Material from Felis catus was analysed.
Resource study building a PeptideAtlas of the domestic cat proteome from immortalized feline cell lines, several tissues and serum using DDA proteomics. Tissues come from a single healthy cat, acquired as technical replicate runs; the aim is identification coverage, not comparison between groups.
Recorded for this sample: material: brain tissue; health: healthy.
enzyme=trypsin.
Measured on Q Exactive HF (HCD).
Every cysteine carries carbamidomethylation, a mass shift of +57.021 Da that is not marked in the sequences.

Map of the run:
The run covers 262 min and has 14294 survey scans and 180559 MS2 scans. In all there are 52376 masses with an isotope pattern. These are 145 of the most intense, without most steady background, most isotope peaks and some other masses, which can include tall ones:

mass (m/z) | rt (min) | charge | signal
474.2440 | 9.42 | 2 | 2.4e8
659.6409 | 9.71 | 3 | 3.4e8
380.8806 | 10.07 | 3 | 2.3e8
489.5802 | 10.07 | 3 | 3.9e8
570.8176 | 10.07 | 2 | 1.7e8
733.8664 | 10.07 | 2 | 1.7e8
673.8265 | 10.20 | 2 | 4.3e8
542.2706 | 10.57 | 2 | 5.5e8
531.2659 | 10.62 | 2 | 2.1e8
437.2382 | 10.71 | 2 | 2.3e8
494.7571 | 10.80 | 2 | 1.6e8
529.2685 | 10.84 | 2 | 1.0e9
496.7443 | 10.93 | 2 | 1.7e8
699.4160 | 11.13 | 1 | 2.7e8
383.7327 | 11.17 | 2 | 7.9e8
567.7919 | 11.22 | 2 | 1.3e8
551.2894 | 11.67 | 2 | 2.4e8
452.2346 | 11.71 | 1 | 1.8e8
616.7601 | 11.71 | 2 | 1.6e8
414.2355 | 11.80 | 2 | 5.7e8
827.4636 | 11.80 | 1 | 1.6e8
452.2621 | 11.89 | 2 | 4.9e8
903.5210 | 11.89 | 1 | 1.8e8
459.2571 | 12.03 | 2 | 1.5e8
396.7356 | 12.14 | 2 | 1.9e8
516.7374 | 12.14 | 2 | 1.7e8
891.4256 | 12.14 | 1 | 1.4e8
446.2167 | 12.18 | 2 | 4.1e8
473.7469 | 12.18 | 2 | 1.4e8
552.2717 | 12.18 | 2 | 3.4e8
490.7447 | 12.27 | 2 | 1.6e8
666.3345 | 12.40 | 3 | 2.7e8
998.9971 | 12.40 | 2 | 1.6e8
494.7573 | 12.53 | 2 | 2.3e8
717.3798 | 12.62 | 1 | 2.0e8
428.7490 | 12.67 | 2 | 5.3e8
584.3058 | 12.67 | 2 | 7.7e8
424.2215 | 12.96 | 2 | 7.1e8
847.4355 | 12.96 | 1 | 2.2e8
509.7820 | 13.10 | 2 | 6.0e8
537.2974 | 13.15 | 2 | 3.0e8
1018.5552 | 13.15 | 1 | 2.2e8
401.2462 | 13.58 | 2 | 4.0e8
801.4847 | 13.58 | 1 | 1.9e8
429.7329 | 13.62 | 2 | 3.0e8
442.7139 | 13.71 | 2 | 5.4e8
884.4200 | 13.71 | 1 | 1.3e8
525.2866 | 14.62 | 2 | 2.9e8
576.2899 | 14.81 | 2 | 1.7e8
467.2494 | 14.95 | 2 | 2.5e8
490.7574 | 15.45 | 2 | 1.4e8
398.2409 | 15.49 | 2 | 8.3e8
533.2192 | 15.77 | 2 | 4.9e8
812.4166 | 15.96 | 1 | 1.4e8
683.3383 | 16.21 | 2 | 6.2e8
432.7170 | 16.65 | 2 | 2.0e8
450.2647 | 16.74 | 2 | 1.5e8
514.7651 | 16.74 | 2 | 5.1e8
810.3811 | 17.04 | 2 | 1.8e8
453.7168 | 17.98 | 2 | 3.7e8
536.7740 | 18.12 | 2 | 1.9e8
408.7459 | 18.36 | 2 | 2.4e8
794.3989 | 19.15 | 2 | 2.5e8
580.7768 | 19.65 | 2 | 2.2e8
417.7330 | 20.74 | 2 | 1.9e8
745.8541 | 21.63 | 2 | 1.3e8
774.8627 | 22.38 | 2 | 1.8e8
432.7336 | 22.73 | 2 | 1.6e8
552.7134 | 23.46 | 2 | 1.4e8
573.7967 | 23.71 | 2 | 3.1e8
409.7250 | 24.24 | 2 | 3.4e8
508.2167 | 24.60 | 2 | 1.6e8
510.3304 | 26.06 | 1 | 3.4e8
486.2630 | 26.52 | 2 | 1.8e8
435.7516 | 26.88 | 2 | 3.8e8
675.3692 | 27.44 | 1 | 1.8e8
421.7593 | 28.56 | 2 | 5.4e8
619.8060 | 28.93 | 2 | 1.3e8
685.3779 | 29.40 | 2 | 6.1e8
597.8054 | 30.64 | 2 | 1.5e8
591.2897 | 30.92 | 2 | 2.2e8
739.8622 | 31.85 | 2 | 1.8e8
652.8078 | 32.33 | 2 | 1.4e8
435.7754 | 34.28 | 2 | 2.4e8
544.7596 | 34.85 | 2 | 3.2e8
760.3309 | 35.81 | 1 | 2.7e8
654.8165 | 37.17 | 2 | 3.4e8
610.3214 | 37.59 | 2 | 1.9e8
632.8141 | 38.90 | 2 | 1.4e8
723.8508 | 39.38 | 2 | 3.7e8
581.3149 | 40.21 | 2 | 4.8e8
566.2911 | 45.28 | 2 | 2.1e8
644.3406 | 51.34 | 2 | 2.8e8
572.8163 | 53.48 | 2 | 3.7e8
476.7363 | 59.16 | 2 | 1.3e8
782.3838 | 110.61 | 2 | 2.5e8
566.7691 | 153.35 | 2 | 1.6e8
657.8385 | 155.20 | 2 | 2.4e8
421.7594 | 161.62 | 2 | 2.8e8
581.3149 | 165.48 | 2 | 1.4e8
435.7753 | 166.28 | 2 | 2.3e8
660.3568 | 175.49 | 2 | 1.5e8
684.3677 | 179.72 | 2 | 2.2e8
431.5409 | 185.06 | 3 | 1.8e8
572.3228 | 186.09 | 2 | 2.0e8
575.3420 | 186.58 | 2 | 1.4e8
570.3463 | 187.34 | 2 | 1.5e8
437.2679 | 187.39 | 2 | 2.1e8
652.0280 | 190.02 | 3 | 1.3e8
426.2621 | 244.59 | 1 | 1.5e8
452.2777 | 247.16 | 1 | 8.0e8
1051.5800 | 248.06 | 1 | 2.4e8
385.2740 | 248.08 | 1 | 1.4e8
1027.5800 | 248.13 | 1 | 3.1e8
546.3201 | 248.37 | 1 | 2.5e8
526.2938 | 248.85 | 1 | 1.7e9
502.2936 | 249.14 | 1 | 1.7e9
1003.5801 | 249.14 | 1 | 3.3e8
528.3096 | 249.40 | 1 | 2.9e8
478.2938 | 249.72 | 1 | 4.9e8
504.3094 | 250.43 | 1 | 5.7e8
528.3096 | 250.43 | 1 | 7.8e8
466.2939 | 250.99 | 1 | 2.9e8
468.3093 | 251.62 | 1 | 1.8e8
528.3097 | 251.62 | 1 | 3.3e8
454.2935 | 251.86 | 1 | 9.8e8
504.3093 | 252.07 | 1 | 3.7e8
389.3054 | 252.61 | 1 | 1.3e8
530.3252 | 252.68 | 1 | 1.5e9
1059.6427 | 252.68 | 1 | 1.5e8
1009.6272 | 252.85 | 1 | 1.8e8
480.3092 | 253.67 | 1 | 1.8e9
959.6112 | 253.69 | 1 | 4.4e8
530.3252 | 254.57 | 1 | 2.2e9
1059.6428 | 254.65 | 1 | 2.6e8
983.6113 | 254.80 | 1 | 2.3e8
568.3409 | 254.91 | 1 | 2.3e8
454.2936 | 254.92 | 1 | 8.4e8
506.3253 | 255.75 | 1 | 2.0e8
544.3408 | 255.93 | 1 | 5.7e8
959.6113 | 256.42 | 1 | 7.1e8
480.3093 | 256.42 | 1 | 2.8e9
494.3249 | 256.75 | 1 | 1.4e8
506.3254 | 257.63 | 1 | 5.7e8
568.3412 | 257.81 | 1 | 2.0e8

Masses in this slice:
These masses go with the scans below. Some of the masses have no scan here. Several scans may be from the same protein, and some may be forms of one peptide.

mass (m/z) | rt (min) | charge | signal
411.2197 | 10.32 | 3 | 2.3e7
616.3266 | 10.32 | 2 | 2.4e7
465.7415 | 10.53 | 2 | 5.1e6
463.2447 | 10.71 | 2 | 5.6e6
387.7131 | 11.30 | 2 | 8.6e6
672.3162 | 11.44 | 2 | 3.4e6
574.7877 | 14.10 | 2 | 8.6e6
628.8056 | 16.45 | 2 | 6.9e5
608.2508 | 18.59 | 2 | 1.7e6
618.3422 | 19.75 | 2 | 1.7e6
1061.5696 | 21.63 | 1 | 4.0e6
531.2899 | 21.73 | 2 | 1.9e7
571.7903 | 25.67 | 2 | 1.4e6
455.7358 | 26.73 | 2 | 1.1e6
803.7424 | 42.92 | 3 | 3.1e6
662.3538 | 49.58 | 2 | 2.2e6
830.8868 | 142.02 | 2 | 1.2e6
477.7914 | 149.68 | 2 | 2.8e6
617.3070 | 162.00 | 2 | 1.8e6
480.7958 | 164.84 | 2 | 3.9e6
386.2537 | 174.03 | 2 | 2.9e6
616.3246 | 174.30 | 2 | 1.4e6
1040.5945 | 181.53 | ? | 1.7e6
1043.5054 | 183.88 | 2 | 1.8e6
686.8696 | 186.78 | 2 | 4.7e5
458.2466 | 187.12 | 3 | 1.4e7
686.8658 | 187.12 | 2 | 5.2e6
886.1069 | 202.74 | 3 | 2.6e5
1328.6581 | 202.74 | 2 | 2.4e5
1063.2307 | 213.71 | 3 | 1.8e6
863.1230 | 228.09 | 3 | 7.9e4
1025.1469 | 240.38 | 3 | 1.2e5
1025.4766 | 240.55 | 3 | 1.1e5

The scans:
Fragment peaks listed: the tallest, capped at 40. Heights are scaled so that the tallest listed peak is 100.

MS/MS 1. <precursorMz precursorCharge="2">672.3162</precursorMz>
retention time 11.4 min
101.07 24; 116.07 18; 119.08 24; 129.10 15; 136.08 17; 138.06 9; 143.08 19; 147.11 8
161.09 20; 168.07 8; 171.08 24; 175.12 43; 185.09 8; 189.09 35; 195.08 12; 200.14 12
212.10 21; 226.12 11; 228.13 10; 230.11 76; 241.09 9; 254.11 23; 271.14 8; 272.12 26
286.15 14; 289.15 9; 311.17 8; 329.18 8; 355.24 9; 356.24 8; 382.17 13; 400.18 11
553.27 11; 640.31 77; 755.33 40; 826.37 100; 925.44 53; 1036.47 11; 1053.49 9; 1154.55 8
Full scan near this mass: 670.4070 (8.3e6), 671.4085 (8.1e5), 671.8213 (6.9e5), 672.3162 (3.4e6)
Assigned peaks: 826.37 y7 | 640.31 y5 | 230.11 int TQ | 925.44 y8 | 175.12 y1 | 755.33 y6 | 189.09 b2 | 272.12 b3-H2O | 171.08 b2-H2O | 101.07 immonium Q | 212.10 int TQ-H2O | 161.09 a2 | 136.08 immonium Y | 286.15 y2-NH3 | 200.14 int QV-CO | 400.18 b4-H2O | 1036.47 y9-NH3 | 553.27 y4 | 228.13 int QV | 1154.55 y10 | 329.18 int TQV | 311.17 int TQV-H2O
Top candidate: STTQVADSSYQR as its M+1 isotope
P(correct): 0.99
From: Exocyst complex component Sec8 (EXOC4, A0ABI7WRG9)

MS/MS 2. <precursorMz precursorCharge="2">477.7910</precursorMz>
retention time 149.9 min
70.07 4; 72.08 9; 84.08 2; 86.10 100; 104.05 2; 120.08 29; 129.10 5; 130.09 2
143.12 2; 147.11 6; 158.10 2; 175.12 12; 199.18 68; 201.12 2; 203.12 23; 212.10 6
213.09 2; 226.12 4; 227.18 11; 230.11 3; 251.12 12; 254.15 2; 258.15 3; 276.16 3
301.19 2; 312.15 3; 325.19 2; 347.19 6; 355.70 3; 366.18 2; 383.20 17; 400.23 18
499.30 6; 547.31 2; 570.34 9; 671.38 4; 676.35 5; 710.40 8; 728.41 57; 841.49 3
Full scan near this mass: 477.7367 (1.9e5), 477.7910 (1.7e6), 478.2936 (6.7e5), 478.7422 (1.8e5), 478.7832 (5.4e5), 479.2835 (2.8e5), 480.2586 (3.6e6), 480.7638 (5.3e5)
Assigned peaks: no ion series assigned
Top candidate: unknown

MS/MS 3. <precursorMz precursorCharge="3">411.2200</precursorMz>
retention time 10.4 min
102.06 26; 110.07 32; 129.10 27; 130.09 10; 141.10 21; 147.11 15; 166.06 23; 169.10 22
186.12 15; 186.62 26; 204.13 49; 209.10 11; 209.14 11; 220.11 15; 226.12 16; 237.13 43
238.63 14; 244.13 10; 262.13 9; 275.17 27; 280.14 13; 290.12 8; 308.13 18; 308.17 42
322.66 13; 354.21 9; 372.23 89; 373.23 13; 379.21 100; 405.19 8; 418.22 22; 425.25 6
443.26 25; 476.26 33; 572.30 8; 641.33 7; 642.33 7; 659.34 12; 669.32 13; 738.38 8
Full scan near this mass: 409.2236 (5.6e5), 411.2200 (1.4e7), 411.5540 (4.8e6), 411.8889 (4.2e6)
Assigned peaks: 379.21 b4 | 372.23 y4 | 204.13 y2 | 237.13 b2 | 308.17 b3 | 476.26 b5 | 110.07 immonium H | 129.10 y1-H2O | 275.17 y3 | 102.06 immonium E | 186.62 y4^2 | 443.26 y5 | 418.22 y9-H2O^2 | 169.10 int AP | 141.10 int AP-CO | 226.12 int PAG | 186.12 y2-H2O | 147.11 y1 | 238.63 b5^2 | 280.14 int HAA | 659.34 y7 | 209.10 int HA | 209.14 a2 | 130.09 y1-NH3 | 354.21 y4-H2O | 572.30 y6 | 738.38 y8-H2O | 642.33 b7-H2O | 641.33 y7-H2O
Top candidate: VHAAPPSEAPAGK
P(correct): 0.99
From: 14 kDa phosphohistidine phosphatase (PHPT1, A0ABI8AJE9)

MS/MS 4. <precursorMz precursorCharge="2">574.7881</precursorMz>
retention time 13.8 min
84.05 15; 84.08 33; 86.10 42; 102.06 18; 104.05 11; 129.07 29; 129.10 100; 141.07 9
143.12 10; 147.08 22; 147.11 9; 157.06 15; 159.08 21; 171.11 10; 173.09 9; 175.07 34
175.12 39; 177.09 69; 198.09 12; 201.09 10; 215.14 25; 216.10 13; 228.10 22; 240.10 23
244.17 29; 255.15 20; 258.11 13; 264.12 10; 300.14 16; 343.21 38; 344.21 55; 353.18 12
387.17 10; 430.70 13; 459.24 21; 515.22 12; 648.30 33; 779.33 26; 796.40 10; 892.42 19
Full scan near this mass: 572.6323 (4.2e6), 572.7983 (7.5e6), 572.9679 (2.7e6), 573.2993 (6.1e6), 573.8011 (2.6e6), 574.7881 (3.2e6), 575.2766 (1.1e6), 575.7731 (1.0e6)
Assigned peaks: 177.09 y2 | 86.10 immonium L/I | 84.08 immonium K-NH3 | 215.14 a2 | 159.08 y2-H2O | 102.06 a1 | 300.14 int PMA | 84.05 immonium E-H2O | 216.10 int ASG | 198.09 int ASG-H2O | 104.05 immonium M | 387.17 int PMAS | 264.12 y3 | 796.40 b8-H2O
Top candidate: ELKPMASGASSA
P(correct): 0.55
From: Choline transporter-like protein (SLC44A1, A0ABI7WSM7), if the peptide is right

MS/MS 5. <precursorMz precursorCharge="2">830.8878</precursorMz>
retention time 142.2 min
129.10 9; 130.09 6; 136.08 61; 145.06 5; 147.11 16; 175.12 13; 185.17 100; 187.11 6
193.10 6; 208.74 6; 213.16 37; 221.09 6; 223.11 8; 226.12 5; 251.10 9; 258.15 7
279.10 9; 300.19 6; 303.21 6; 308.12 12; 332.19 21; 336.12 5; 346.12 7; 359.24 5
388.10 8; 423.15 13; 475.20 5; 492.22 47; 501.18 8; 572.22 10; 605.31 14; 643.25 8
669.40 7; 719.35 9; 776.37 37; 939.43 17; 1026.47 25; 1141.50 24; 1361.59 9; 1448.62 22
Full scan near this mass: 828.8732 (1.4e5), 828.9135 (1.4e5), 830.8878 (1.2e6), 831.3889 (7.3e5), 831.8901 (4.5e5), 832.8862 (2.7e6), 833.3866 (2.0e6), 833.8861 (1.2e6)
Assigned peaks: 185.17 a2 | 136.08 immonium Y | 492.22 y4 | 776.37 y7 | 213.16 b2 | 1026.47 y9 | 1141.50 y10 | 1448.62 y13 | 332.19 y3 | 939.43 y8 | 147.11 y1 | 605.31 y5 | 423.15 int SGYD | 308.12 int SGY | 251.10 int SY | 1361.59 y12 | 279.10 int YD | 719.35 y6 | 129.10 y1-H2O | 223.11 int SY-CO | 258.15 y2-NH3 | 346.12 int CGQ | 130.09 y1-NH3 | 187.11 int VS | 221.09 int GY | 300.19 b3 | 193.10 int GY-CO | 145.06 int SG | 475.20 y4-NH3 | 336.12 int GYD
Top candidate: LVSGYDSYGNICGQK
P(correct): 0.99
From: Choline transporter-like protein (SLC44A1, A0ABI7WSM7)

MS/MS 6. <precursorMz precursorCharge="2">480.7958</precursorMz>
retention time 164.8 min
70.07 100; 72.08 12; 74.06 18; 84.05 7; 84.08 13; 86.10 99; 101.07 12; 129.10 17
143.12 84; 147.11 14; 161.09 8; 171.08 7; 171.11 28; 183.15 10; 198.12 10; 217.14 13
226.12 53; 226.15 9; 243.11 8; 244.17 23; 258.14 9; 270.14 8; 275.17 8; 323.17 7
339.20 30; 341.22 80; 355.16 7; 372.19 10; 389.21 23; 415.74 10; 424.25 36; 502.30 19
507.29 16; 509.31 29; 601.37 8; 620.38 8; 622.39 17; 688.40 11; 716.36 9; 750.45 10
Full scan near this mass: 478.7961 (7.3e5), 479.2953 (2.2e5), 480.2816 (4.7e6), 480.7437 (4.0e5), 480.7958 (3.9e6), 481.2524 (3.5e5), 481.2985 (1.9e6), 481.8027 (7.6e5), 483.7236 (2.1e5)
Assigned peaks: 70.07 immonium P | 86.10 immonium L/I | 341.22 y3 | 226.12 int PQ | 424.25 y8^2 | 339.20 b3 | 509.31 y5 | 244.17 y2 | 622.39 y6 | 129.10 y1-H2O | 507.29 int PQLPA | 147.11 y1 | 84.08 immonium K-NH3 | 101.07 immonium Q | 750.45 y7 | 183.15 a2 | 415.74 y8-NH3^2 | 198.12 int PQ-CO | 226.15 y2-H2O | 620.38 b6 | 84.05 immonium Q-NH3
Top candidate: IPQLPAPPK
P(correct): 0.99
From: MICOS complex subunit MIC13 (A0ABI7ZTI4)
Likely also present: GLTSVINQK (2+, m/z 480.28): 171.11 b2 | 275.17 y2 | 389.21 y3 | 502.30 y4 | 601.37 y5 | 688.40 y6

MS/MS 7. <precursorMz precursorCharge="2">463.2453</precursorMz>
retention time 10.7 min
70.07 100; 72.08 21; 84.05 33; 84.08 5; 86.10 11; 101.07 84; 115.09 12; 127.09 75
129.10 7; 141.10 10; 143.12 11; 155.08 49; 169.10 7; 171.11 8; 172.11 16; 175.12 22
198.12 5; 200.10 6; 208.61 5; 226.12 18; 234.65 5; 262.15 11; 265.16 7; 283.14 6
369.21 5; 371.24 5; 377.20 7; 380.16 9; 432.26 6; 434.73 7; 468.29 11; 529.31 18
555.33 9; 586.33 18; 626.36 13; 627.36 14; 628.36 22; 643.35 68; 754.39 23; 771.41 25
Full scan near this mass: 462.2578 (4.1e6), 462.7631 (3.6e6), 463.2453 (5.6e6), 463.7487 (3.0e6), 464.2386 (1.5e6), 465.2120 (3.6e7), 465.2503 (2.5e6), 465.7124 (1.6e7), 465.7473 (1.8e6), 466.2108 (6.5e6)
Assigned peaks: 70.07 immonium P | 101.07 immonium Q | 127.09 a2 | 643.35 y7 | 155.08 b2 | 84.05 immonium Q-NH3 | 771.41 y8 | 754.39 y8-NH3 | 175.12 y1 | 529.31 y5 | 586.33 y6 | 226.12 int PQ | 143.12 int GL-CO | 262.15 y2 | 86.10 immonium L/I | 380.16 b5-NH3 | 171.11 int GL | 434.73 y9^2 | 265.16 y5^2 | 377.20 y8-H2O^2 | 283.14 b3 | 432.26 y4 | 198.12 int PQ-CO
Top candidate: GPQGGPGLSR
P(correct): 0.99
From: Proline-rich transmembrane protein 3/4 domain-containing protein (PRRT3, A0ABI7WZW9)

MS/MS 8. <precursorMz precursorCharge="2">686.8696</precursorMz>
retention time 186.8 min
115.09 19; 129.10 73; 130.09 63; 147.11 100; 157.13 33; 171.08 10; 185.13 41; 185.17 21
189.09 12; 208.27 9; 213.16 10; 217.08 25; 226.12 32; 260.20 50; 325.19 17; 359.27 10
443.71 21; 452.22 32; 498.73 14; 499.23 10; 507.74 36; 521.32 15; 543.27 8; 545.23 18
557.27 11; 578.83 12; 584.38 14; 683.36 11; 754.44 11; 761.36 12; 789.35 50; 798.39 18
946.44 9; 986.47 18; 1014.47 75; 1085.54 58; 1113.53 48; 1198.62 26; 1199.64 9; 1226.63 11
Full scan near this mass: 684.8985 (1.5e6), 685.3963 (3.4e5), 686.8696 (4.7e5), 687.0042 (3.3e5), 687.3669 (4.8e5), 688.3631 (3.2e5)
Assigned peaks: 147.11 y1 | 1014.47 b9 | 129.10 y1-H2O | 130.09 y1-NH3 | 1085.54 a10 | 789.35 b7 | 260.20 y2 | 1113.53 b10 | 507.74 b9^2 | 226.12 int PQ | 1198.62 a11 | 217.08 b2 | 443.71 b8^2 | 185.17 int VI-CO | 545.23 b5 | 986.47 a9 | 325.19 int PQV | 521.32 y9^2 | 584.38 y5 | 498.73 b9-H2O^2 | 578.83 y10^2 | 189.09 a2 | 761.36 a7 | 557.27 b10^2 | 1226.63 b11 | 213.16 int VI | 359.27 y3 | 499.23 b9-NH3^2
Top candidate: TDDGRPFPQVIK
P(correct): 0.99
From: Fructose-bisphosphate aldolase (ALDOA, A0ABI7ZTN8)

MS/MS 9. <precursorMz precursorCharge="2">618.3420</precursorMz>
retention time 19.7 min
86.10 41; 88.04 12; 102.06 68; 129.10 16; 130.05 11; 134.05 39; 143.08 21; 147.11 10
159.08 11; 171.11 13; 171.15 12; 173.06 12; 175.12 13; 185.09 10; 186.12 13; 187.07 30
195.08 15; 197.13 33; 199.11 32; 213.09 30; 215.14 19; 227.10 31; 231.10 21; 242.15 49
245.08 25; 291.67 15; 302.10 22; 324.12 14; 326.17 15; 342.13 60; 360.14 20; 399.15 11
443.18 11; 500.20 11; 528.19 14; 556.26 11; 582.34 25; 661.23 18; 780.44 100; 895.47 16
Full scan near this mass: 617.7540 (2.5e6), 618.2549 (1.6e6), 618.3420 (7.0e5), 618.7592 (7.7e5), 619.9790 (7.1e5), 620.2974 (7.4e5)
Assigned peaks: 780.44 y8 | 242.15 b3 | 582.34 y6 | 143.08 b2 | 895.47 y9 | 291.67 y6^2 | 175.12 y1 | 88.04 immonium D
Top candidate: AAVVDPTPAAPAR
P(correct): 0.99
From: Alpha-tubulin N-acetyltransferase 1 (ATAT1, A0ABI7ZZW9)

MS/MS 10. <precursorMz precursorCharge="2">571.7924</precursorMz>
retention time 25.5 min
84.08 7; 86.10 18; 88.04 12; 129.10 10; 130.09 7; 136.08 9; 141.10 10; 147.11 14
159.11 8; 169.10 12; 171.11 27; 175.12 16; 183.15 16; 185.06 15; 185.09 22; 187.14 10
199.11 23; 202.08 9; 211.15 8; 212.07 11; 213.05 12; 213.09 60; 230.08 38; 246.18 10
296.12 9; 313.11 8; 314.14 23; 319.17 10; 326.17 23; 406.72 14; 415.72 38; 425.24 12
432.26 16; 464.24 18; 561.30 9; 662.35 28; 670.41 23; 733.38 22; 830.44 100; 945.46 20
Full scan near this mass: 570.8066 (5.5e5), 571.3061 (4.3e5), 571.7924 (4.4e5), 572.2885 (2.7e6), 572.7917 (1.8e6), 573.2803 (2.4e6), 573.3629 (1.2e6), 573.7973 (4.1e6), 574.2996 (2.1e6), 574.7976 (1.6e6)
Assigned peaks: 230.08 b2 | 670.41 y6 | 326.17 int PDL | 86.10 immonium L/I | 147.11 y1 | 425.24 int PDLV | 88.04 a1 | 213.05 b2-NH3 | 212.07 b2-H2O | 129.10 y1-H2O | 246.18 y2 | 202.08 a2 | 84.08 immonium K-NH3 | 130.09 y1-NH3
Top candidate: DNAGDPDLVVK
P(correct): 0.90
From: Acetyl-coenzyme A synthetase (ACSS1, A0ABI7VY41)

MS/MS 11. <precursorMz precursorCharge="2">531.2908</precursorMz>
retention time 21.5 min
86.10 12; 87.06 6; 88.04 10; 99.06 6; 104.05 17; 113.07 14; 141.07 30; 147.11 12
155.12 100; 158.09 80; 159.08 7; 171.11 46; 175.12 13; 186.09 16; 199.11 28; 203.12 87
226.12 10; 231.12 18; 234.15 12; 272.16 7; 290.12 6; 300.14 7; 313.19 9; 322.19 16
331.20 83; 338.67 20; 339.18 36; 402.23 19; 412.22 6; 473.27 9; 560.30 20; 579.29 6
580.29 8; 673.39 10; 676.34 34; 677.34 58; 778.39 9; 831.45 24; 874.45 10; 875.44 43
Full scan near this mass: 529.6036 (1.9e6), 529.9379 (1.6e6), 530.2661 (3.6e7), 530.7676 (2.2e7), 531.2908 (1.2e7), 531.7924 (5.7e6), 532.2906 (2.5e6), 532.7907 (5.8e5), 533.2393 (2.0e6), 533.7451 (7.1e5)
Assigned peaks: 203.12 a2 | 331.20 y3 | 831.45 y9 | 560.30 y6 | 402.23 y4 | 231.12 b2 | 104.05 immonium M | 86.10 immonium L/I | 234.15 y2 | 147.11 y1 | 673.39 y7 | 473.27 y5 | 313.19 y3-H2O | 300.14 b3-H2O | 272.16 int SAL | 290.12 int MSA
Top candidate: VMSALSAAPSK
P(correct): 0.99
From: MICOS complex subunit MIC13 (A0ABI7ZTI4)

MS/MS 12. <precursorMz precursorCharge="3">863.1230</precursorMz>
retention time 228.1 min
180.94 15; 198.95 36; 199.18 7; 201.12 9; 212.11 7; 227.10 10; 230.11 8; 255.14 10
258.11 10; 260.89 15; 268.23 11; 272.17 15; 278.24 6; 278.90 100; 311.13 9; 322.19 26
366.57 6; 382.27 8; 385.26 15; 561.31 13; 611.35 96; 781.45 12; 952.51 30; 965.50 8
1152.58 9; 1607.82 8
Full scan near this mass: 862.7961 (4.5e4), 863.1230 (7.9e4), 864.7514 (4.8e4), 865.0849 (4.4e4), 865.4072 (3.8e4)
Assigned peaks: 611.35 y5 | 952.51 y9 | 385.26 y3 | 272.17 y2 | 561.31 b6 | 781.45 y7 | 258.11 int QE | 255.14 y2-NH3 | 227.10 int PE | 1152.58 y11 | 1607.82 y15 | 230.11 b3 | 212.11 b3-H2O
Top candidate: TGAFALLYAAVQEVEAGNGIPELPR as its M+1 isotope
P(correct): 0.80
Lower-ranked matches: TGAFALLYAAVQ(deam)EVEAGNGIPELPR (0.10)
From: Protein tyrosine phosphatase non-receptor type 23 (PTPN23, A0ABI8AQ48)

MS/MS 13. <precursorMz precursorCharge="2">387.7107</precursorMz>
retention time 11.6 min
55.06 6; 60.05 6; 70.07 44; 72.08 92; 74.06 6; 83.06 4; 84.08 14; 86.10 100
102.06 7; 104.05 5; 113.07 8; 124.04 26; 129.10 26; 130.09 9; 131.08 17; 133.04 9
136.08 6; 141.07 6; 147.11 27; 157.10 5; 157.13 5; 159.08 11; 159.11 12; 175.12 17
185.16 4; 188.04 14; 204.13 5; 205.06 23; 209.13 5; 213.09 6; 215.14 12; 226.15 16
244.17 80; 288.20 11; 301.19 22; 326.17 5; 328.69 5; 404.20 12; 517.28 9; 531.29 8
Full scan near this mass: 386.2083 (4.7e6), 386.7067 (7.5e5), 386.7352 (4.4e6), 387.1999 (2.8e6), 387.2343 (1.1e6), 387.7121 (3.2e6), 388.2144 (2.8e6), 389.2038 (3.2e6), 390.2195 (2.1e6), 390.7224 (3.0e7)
Assigned peaks: 86.10 immonium L/I | 72.08 immonium V | 244.17 y2 | 70.07 immonium P | 147.11 y1 | 129.10 y1-H2O | 131.08 a2 | 226.15 y2-H2O | 84.08 immonium K-NH3 | 404.20 y3 | 159.08 b2 | 130.09 y1-NH3 | 517.28 y4 | 133.04 immonium C(cam) | 141.07 b2-H2O | 60.05 immonium S
Top candidate: ASVLCPK
P(correct): 0.99
From: Choline transporter-like protein (SLC44A1, A0ABI7WSM7)

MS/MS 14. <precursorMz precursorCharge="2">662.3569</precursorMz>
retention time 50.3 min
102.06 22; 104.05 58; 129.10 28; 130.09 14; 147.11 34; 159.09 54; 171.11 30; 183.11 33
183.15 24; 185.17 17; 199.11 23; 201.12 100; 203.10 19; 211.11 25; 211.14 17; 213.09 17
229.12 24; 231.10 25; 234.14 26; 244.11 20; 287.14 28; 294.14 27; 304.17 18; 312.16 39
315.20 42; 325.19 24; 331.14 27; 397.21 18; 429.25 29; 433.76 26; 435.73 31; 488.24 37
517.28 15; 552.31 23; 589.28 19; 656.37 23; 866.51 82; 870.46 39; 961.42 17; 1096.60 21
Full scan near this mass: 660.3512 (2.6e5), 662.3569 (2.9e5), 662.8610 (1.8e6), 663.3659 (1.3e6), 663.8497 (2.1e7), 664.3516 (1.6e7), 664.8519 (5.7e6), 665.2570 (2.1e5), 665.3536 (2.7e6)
Assigned peaks: 870.46 y8 | 488.24 y4 | 147.11 y1 | 435.73 y8^2 | 129.10 y1-H2O | 102.06 immonium E | 589.28 y5 | 130.09 y1-NH3
Top candidate: AALPTPALTPEDK
P(correct): 0.90
From: Protein tyrosine phosphatase non-receptor type 23 (PTPN23, A0ABI8AQ48)
Likely also present: EVTEPLNLNPAK (2+, m/z 662.86): 229.12 b2 | 315.20 y3 | 429.25 y4 | 656.37 y6 | 866.51 y8 | 1096.60 y10

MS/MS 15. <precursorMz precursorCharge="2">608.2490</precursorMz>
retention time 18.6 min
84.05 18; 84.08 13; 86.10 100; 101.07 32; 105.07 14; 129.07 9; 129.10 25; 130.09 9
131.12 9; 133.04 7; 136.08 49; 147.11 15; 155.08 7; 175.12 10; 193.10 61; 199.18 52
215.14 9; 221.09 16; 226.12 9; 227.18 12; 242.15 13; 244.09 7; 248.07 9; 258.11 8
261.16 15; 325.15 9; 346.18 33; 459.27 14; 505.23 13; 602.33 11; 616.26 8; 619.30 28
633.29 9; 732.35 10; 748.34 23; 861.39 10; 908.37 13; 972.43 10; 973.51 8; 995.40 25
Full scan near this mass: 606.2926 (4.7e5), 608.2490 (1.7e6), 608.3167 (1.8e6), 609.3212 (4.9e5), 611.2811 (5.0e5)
Assigned peaks: 86.10 immonium L/I | 193.10 a2 | 136.08 immonium Y | 346.18 y4 | 619.30 y6 | 995.40 y9 | 748.34 y7 | 84.05 immonium E-H2O | 221.09 b2 | 459.27 y5 | 908.37 y8 | 175.12 y1 | 248.07 int SC | 133.04 immonium C(cam)
Top candidate: GYSCECLGGGR
P(correct): 0.99
From: 14 kDa phosphohistidine phosphatase (PHPT1, A0ABI8AJE9)

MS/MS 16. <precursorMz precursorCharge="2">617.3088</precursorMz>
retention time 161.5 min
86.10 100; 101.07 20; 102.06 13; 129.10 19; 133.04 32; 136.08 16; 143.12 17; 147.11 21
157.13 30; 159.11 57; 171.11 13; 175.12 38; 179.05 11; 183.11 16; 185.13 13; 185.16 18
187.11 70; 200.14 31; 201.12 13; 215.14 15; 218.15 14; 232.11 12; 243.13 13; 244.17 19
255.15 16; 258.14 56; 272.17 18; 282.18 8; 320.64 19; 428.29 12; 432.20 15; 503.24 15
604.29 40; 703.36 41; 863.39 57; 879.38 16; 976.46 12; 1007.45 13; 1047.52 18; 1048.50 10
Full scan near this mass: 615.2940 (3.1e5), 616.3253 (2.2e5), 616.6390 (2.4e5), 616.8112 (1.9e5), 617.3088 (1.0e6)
Assigned peaks: 86.10 immonium L/I | 187.11 b2 | 863.39 y7 | 159.11 a2 | 258.14 b3 | 703.36 y6 | 604.29 y5 | 175.12 y1 | 133.04 immonium C(cam) | 157.13 int AL-CO | 272.17 y2 | 1047.52 y9 | 143.12 int VA-CO | 255.15 y2-NH3 | 183.11 int VT-H2O | 503.24 y4 | 432.20 y3 | 201.12 int VT | 185.13 int AL | 171.11 int VA | 976.46 y8
Top candidate: SVALCVTACPR
P(correct): 0.99
From: Choline transporter-like protein (SLC44A1, A0ABI7WSM7)

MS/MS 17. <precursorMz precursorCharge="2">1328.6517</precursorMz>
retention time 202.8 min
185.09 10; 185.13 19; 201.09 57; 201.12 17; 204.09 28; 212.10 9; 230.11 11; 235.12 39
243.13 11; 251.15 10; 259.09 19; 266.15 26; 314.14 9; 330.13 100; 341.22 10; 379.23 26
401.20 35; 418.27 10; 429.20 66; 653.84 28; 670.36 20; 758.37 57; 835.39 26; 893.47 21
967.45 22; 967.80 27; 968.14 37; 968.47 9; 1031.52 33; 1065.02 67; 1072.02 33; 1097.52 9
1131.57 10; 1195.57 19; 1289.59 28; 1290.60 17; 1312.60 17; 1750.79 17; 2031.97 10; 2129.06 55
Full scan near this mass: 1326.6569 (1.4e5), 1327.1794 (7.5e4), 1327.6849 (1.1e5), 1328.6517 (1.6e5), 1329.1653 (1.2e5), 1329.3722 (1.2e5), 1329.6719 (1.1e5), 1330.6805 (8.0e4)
Assigned peaks: 330.13 b3 | 1065.02 y18^2 | 429.20 b4 | 201.09 b2 | 2129.06 y18 | 401.20 a4 | 835.39 y7 | 266.15 int PPA | 379.23 int PPAL | 670.36 int PPALYQ | 259.09 int EE | 185.13 int AL | 1750.79 y14 | 1312.60 y11 | 230.11 int QT | 418.27 y4 | 2031.97 y17 | 212.10 int QT-H2O | 1097.52 y9
Top candidate: AEEVVPPALYQFSQYVCEQTGLK
P(correct): 0.90
From: MICOS complex subunit MIC13 (A0ABI7ZTI4)

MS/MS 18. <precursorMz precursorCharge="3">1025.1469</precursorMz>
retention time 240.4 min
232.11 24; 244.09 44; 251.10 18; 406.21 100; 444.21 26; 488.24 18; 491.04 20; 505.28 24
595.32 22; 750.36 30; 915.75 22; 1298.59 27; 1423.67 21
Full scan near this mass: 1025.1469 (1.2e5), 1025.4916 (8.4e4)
Assigned peaks: 406.21 y3 | 244.09 int QD | 750.36 y6 | 1298.59 b11 | 444.21 b4 | 505.28 y4 | 251.10 int YS
Top candidate: TVQDLMNLMHDLSAYSDQFLNMVCVK as its M+1 isotope
P(correct): 0.45
Lower-ranked matches: TVQDLMNLMHDLSAYSDQ(deam)FLNMVCVK (0.05); TVQDLMN(deam)LMHDLSAYSDQFLNMVCVK (0.05)
From: Exocyst complex component Sec8 (EXOC4, A0ABI7WRG9), if the peptide is right

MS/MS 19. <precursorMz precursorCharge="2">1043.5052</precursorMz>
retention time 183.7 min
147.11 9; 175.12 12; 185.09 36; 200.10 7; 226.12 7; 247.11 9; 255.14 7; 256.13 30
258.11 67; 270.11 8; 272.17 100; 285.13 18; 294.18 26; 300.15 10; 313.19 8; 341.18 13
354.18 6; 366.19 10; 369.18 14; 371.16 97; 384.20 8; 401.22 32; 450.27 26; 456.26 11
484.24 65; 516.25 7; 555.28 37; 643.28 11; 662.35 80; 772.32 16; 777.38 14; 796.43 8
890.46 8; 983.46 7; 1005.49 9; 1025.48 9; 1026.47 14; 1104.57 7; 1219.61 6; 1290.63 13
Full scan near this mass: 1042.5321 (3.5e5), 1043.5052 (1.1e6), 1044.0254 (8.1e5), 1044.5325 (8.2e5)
Assigned peaks: 371.16 b4 | 662.35 y6 | 258.11 int AAD | 484.24 b5 | 555.28 b6 | 185.09 b2 | 256.13 b3 | 450.27 y4 | 294.18 y2 | 369.18 int PDGV | 777.38 y7 | 1290.63 y12 | 300.15 int ADL | 147.11 y1 | 1005.49 y9 | 270.11 int PDG | 890.46 y8 | 313.19 int LAQ | 796.43 b8 | 200.10 int AQ
Top candidate: (ac)-AAADLAQIADVDIDPDGVFK
P(correct): 0.90
From: 14 kDa phosphohistidine phosphatase (PHPT1, A0ABI8AJE9)

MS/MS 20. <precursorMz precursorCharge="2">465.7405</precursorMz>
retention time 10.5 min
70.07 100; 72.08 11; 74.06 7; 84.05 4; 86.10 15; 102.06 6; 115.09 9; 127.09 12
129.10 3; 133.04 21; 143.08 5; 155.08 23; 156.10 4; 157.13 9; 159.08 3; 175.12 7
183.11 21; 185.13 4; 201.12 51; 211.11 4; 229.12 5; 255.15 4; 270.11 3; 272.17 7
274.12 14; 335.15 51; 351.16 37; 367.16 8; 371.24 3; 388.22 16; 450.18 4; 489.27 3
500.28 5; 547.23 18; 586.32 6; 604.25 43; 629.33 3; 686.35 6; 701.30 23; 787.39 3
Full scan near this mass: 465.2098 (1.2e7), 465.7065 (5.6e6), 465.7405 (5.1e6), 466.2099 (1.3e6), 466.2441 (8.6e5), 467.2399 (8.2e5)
Assigned peaks: 70.07 immonium P | 133.04 immonium C(cam) | 388.22 y4 | 86.10 immonium L/I | 157.13 a2 | 74.06 immonium T | 586.32 y6 | 185.13 b2 | 489.27 y5 | 129.10 y1-H2O
Top candidate: LACPTPSGK
P(correct): 0.85
From: Proline-rich transmembrane protein 3/4 domain-containing protein (PRRT3, A0ABI7WZW9)
Likely also present: EVPGPDCR (2+, m/z 465.21): 175.12 y1 | 229.12 b2 | 335.15 y2 | 450.18 y3 | 547.23 y4 | 604.25 y5 | 701.30 y6

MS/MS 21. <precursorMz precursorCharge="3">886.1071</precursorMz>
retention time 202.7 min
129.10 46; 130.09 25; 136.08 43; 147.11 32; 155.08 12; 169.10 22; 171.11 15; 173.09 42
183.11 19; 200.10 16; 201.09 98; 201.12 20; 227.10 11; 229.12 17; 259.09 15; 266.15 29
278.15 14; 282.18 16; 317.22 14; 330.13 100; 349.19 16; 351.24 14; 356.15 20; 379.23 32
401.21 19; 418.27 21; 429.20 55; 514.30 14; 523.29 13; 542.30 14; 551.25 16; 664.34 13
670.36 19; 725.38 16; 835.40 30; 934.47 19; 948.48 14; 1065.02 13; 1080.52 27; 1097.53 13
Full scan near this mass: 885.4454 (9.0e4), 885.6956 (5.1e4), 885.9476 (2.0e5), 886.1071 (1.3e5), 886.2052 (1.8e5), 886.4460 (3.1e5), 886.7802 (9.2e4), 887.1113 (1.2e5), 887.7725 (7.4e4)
The same neutral mass as scan 17, in a different charge state and at about the same time. Recurring here: scan 17's b2, b3, b4, y4, y7, y9 and y18^2.
Assigned peaks: 330.13 b3 | 201.09 b2 | 429.20 b4 | 129.10 y1-H2O | 136.08 immonium Y | 173.09 a2 | 147.11 y1 | 379.23 int PPAL | 835.40 y7 | 266.15 int PPA | 130.09 y1-NH3 | 169.10 int PA | 418.27 y4 | 201.12 y4-NH3^2 | 670.36 int PPALYQ | 401.21 a4 | 934.47 y8 | 229.12 int EV | 282.18 int PAL | 259.09 int EE | 171.11 int GL | 542.30 int PPALY | 317.22 y3 | 1097.53 y9 | 1065.02 y18^2
Top candidate: AEEVVPPALYQFSQYVCEQTGLK
P(correct): 0.90
From: MICOS complex subunit MIC13 (A0ABI7ZTI4)

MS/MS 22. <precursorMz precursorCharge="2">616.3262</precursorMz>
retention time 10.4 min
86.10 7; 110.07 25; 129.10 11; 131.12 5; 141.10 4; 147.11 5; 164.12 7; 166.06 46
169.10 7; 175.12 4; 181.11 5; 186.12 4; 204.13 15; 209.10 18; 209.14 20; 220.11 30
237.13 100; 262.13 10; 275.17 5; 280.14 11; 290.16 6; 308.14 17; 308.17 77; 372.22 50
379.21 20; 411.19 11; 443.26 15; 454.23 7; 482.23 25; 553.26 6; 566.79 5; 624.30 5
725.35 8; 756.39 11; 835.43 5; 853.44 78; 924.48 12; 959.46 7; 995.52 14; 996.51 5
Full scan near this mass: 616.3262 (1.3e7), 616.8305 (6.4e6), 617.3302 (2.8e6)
Same neutral mass as scan 3, in a different charge state and at about the same time. Shared peaks include that scan's b2, b3, b4, y1, y2, y3, y4 and y5.
Assigned peaks: 237.13 b2 | 853.44 y9 | 308.17 b3 | 372.22 y4 | 110.07 immonium H | 482.23 int PPSEA | 379.21 b4 | 209.14 a2 | 209.10 int HA | 204.13 y2 | 443.26 y5 | 995.52 y11 | 924.48 y10 | 756.39 y8 | 411.19 int PPSE | 280.14 int HAA | 129.10 y1-H2O | 454.23 y10-NH3^2 | 169.10 int AP | 290.16 b3-H2O | 553.26 int PSEAPA | 566.79 y12^2 | 181.11 int HA-CO | 835.43 y9-H2O | 275.17 y3 | 147.11 y1 | 186.12 y2-H2O | 141.10 int AP-CO
Top candidate: VHAAPPSEAPAGK
P(correct): 0.99
From: 14 kDa phosphohistidine phosphatase (PHPT1, A0ABI8AJE9)

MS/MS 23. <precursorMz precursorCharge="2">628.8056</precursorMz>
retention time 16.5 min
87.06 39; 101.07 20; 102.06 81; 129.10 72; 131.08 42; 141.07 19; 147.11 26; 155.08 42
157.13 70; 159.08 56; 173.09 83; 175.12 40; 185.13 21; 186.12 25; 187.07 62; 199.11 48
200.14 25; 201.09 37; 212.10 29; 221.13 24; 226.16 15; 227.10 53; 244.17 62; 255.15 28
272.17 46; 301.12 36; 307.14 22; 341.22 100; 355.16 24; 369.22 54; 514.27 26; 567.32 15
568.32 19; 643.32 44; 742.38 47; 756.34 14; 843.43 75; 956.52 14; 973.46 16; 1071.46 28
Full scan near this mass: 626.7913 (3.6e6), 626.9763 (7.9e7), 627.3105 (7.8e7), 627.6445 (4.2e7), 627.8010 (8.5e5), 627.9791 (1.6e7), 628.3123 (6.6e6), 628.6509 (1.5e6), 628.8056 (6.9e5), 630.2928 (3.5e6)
Assigned peaks: 102.06 immonium E | 843.43 y7 | 187.07 b2 | 159.08 a2 | 742.38 y6 | 272.17 y2 | 643.32 y5 | 175.12 y1 | 87.06 immonium N | 301.12 b3 | 255.15 y2-NH3 | 514.27 y4 | 101.07 immonium Q | 956.52 y8
Top candidate: GENLTVENQPR
P(correct): 0.90
From: Exocyst complex component Sec8 (EXOC4, A0ABI7WRG9)

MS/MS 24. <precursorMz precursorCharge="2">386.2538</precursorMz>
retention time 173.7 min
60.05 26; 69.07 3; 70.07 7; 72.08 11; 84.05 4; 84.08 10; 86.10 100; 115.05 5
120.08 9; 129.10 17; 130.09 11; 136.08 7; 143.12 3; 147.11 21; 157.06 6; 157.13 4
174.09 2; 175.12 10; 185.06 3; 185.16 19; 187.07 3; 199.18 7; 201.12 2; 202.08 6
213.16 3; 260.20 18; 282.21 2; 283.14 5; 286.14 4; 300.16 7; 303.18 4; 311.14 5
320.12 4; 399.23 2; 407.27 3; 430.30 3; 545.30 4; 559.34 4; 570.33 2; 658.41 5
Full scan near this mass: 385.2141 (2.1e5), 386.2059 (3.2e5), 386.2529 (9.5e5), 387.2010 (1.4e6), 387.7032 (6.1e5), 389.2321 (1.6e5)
Assigned peaks: 86.10 immonium L/I | 147.11 y1 | 185.16 a2 | 260.20 y2 | 129.10 y1-H2O | 72.08 immonium V | 130.09 y1-NH3 | 84.08 immonium K-NH3 | 300.16 int EGI | 658.41 y6 | 84.05 immonium E-H2O | 559.34 y5 | 286.14 int VEG | 213.16 b2 | 430.30 y4 | 187.07 int EG | 399.23 b4
Top candidate: IVEGILK
P(correct): 0.90
From: Elongin B (ELOB, A0ABI7WK18)

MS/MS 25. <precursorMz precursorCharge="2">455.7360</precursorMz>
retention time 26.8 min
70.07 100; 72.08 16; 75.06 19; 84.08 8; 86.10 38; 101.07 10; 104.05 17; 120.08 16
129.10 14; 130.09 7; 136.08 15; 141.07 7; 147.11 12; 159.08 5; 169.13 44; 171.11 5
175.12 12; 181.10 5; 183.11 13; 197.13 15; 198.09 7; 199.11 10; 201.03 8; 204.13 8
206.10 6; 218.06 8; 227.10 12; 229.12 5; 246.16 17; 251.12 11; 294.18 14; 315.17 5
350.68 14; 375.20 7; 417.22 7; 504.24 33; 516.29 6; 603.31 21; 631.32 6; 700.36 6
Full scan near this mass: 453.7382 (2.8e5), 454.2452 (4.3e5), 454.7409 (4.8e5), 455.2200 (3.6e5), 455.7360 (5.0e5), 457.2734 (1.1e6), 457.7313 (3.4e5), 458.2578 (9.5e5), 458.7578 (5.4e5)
Assigned peaks: 70.07 immonium P | 169.13 int VP-CO | 504.24 y4 | 603.31 y5 | 246.16 y2 | 72.08 immonium V | 197.13 int VP | 350.68 y6^2 | 183.11 a2 | 175.12 y1 | 101.07 immonium Q | 375.20 y3 | 700.36 y6 | 229.12 int VE
Top candidate: (pyro)-QVPVEEAR
P(correct): 0.99
From: a variant or close relative of Small monomeric GTPase (RALA, A0ABI7XH31)

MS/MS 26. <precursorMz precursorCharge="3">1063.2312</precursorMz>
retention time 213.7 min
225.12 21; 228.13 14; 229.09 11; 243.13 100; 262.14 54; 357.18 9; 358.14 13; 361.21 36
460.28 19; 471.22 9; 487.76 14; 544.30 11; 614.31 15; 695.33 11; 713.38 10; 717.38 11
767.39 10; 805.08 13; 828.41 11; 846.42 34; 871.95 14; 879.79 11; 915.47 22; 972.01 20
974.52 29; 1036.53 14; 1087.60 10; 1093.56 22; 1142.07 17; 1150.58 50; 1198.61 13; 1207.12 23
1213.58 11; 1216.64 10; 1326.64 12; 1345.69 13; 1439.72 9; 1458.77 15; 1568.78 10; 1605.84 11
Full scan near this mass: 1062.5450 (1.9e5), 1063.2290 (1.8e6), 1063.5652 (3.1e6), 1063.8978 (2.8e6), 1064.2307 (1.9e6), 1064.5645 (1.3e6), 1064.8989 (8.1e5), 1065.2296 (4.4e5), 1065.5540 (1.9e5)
Assigned peaks: 243.13 b2 | 225.12 b2-H2O | 614.31 b5 | 1345.69 y16 | 1213.58 b10
Top candidate: ELLEEDELLEQKLQETLGQAGASLAGGAGSK as its M+3 isotope
P(correct): 0.35
From: Protein tyrosine phosphatase non-receptor type 23 (PTPN23, A0ABI8AQ48), if the peptide is right

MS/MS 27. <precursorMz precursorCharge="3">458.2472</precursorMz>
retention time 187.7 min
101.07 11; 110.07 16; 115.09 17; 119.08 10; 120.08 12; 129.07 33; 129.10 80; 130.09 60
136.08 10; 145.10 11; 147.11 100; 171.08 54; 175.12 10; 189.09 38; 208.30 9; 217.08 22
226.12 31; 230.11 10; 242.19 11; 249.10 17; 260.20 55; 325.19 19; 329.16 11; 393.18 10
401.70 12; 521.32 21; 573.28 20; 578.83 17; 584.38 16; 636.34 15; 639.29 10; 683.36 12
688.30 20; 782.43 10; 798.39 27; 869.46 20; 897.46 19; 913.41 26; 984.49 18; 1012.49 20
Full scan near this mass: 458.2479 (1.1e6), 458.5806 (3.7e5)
Same neutral mass as scan 8, in a different charge state. Recurring here: that scan's b2, y1, y2, y5, y9^2 and y10^2.
Assigned peaks: 147.11 y1 | 129.10 y1-H2O | 130.09 y1-NH3 | 260.20 y2 | 189.09 a2 | 217.08 b2 | 521.32 y9^2 | 325.19 int PQV | 578.83 y10^2 | 584.38 y5 | 636.34 y11^2 | 120.08 immonium F | 101.07 immonium Q | 242.19 y2-H2O | 329.16 int DGR
Top candidate: TDDGRPFPQVIK
P(correct): 0.99
From: Fructose-bisphosphate aldolase (ALDOA, A0ABI7ZTN8)

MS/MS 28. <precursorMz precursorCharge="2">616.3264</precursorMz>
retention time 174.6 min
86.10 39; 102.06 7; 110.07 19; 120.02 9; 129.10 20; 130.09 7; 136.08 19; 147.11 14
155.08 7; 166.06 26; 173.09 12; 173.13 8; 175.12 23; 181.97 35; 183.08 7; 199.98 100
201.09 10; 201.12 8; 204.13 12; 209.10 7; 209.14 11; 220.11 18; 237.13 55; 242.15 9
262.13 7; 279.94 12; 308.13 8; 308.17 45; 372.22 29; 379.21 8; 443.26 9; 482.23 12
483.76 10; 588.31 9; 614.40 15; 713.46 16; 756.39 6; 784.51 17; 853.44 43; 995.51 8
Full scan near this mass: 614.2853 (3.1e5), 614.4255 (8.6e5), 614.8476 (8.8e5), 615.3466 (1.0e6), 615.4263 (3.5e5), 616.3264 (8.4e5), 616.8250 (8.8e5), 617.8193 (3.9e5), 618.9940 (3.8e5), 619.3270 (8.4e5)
Same neutral mass as scan 3, at another charge, but 164 min later. Shared peaks include that scan's b2, b3, b4, y1, y2, y4 and y5.
Assigned peaks: 237.13 b2 | 308.17 b3 | 853.44 y9 | 372.22 y4 | 129.10 y1-H2O | 110.07 immonium H | 147.11 y1 | 204.13 y2 | 482.23 int PPSEA | 209.14 a2 | 443.26 y5 | 379.21 b4 | 995.51 y11 | 102.06 immonium E | 130.09 y1-NH3 | 756.39 y8
Top candidate: VHAAPPSEAPAGK
P(correct): 0.99
From: 14 kDa phosphohistidine phosphatase (PHPT1, A0ABI8AJE9)

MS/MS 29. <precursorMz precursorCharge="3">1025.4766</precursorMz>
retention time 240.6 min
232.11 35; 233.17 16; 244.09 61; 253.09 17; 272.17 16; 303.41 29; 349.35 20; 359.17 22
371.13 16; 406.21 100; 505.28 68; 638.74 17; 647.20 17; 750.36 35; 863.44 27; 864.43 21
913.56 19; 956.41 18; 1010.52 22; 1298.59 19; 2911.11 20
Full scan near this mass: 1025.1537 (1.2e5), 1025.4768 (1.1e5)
Assigned peaks: 406.21 y3 | 505.28 y4 | 244.09 int QD | 750.36 y6 | 863.44 y7 | 359.17 int LMN | 1010.52 y8 | 1298.59 b11 | 253.09 int HD
Top candidate: TVQDLMNLMHDLSAYSDQFLNMVCVK as its M+2 isotope
P(correct): 0.35
Lower-ranked matches: TVQDLMNLMHDLSAYSDQ(deam)FLNMVCVK as its M+1 isotope (0.10); TVQDLMN(deam)LMHDLSAYSDQFLNMVCVK as its M+1 isotope (0.10)
From: Exocyst complex component Sec8 (EXOC4, A0ABI7WRG9), if the peptide is right

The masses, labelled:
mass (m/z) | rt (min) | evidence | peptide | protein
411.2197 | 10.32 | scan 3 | VHAAPPSEAPAGK | PHPT1
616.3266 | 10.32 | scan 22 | VHAAPPSEAPAGK | PHPT1
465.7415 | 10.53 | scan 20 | LACPTPSGK | PRRT3
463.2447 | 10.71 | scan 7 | GPQGGPGLSR | PRRT3
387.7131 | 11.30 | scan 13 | ASVLCPK | SLC44A1
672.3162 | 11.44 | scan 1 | STTQVADSSYQR as its M+1 isotope | EXOC4
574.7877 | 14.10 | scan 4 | ELKPMASGASSA (uncertain) | SLC44A1, if the peptide is right
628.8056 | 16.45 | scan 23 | GENLTVENQPR | EXOC4
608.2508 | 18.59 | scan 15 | GYSCECLGGGR | PHPT1
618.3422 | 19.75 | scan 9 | AAVVDPTPAAPAR | ATAT1
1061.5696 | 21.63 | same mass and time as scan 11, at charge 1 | VMSALSAAPSK | MICOS complex subunit MIC13 (A0ABI7ZTI4)
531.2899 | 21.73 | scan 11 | VMSALSAAPSK | MICOS complex subunit MIC13 (A0ABI7ZTI4)
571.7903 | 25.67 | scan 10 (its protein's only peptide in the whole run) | DNAGDPDLVVK | ACSS1 (rests on one peptide)
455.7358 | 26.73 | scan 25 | (pyro)-QVPVEEAR | a variant or close relative of RALA
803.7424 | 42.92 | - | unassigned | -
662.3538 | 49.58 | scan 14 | AALPTPALTPEDK | PTPN23
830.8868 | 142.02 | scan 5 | LVSGYDSYGNICGQK | SLC44A1
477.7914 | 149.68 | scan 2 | unassigned | -
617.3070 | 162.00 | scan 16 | SVALCVTACPR | SLC44A1
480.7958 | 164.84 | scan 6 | IPQLPAPPK | MICOS complex subunit MIC13 (A0ABI7ZTI4)
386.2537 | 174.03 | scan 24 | IVEGILK | ELOB
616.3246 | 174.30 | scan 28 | VHAAPPSEAPAGK | PHPT1
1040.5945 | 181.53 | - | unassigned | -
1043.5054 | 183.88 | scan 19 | (ac)-AAADLAQIADVDIDPDGVFK | PHPT1
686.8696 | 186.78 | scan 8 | TDDGRPFPQVIK | ALDOA
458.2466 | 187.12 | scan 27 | TDDGRPFPQVIK | ALDOA
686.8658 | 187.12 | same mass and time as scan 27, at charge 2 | TDDGRPFPQVIK | ALDOA
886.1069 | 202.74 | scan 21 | AEEVVPPALYQFSQYVCEQTGLK | MICOS complex subunit MIC13 (A0ABI7ZTI4)
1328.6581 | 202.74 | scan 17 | AEEVVPPALYQFSQYVCEQTGLK | MICOS complex subunit MIC13 (A0ABI7ZTI4)
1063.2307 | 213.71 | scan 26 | ELLEEDELLEQKLQETLGQAGASLAGGAGSK as its M+3 isotope (only a guess) | PTPN23, if the peptide is right
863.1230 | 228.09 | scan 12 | TGAFALLYAAVQEVEAGNGIPELPR as its M+1 isotope (uncertain) | PTPN23
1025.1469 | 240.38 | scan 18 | TVQDLMNLMHDLSAYSDQFLNMVCVK as its M+1 isotope (only a guess) | EXOC4, if the peptide is right
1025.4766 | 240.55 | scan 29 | TVQDLMNLMHDLSAYSDQFLNMVCVK as its M+2 isotope (only a guess) | EXOC4, if the peptide is right

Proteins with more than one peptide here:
- Scans 1 and 23: 2 peptides of Exocyst complex component Sec8 (EXOC4, A0ABI7WRG9). These scans cover residues 315-337 of its 975 residues. Scans 18 and 29 may belong here too.
- Scans 3, 15, 19, 22 and 28: 3 peptides of 14 kDa phosphohistidine phosphatase (PHPT1, A0ABI8AJE9). These scans cover residues 2-21, 27-39 and 68-78 of its 134 residues.
- Scans 5, 13 and 16: 3 peptides of Choline transporter-like protein (SLC44A1, A0ABI7WSM7). These scans cover residues 58-72, 109-119 and 155-161 of its 657 residues. Scan 4 may belong here too.
- Scans 6, 11, 17 and 21: 3 peptides of MICOS complex subunit MIC13 (A0ABI7ZTI4). These scans cover residues 236-267 and 283-293 of its 310 residues.
- Scans 7 and 20: 2 peptides of Proline-rich transmembrane protein 3/4 domain-containing protein (PRRT3, A0ABI7WZW9). These scans cover residues 722-730 and 785-794 of its 982 residues.
- Scans 12 and 14: 2 peptides of Protein tyrosine phosphatase non-receptor type 23 (PTPN23, A0ABI8AQ48). These scans cover residues 541-553 and 1423-1447 of its 1660 residues. Scan 26 may belong here too.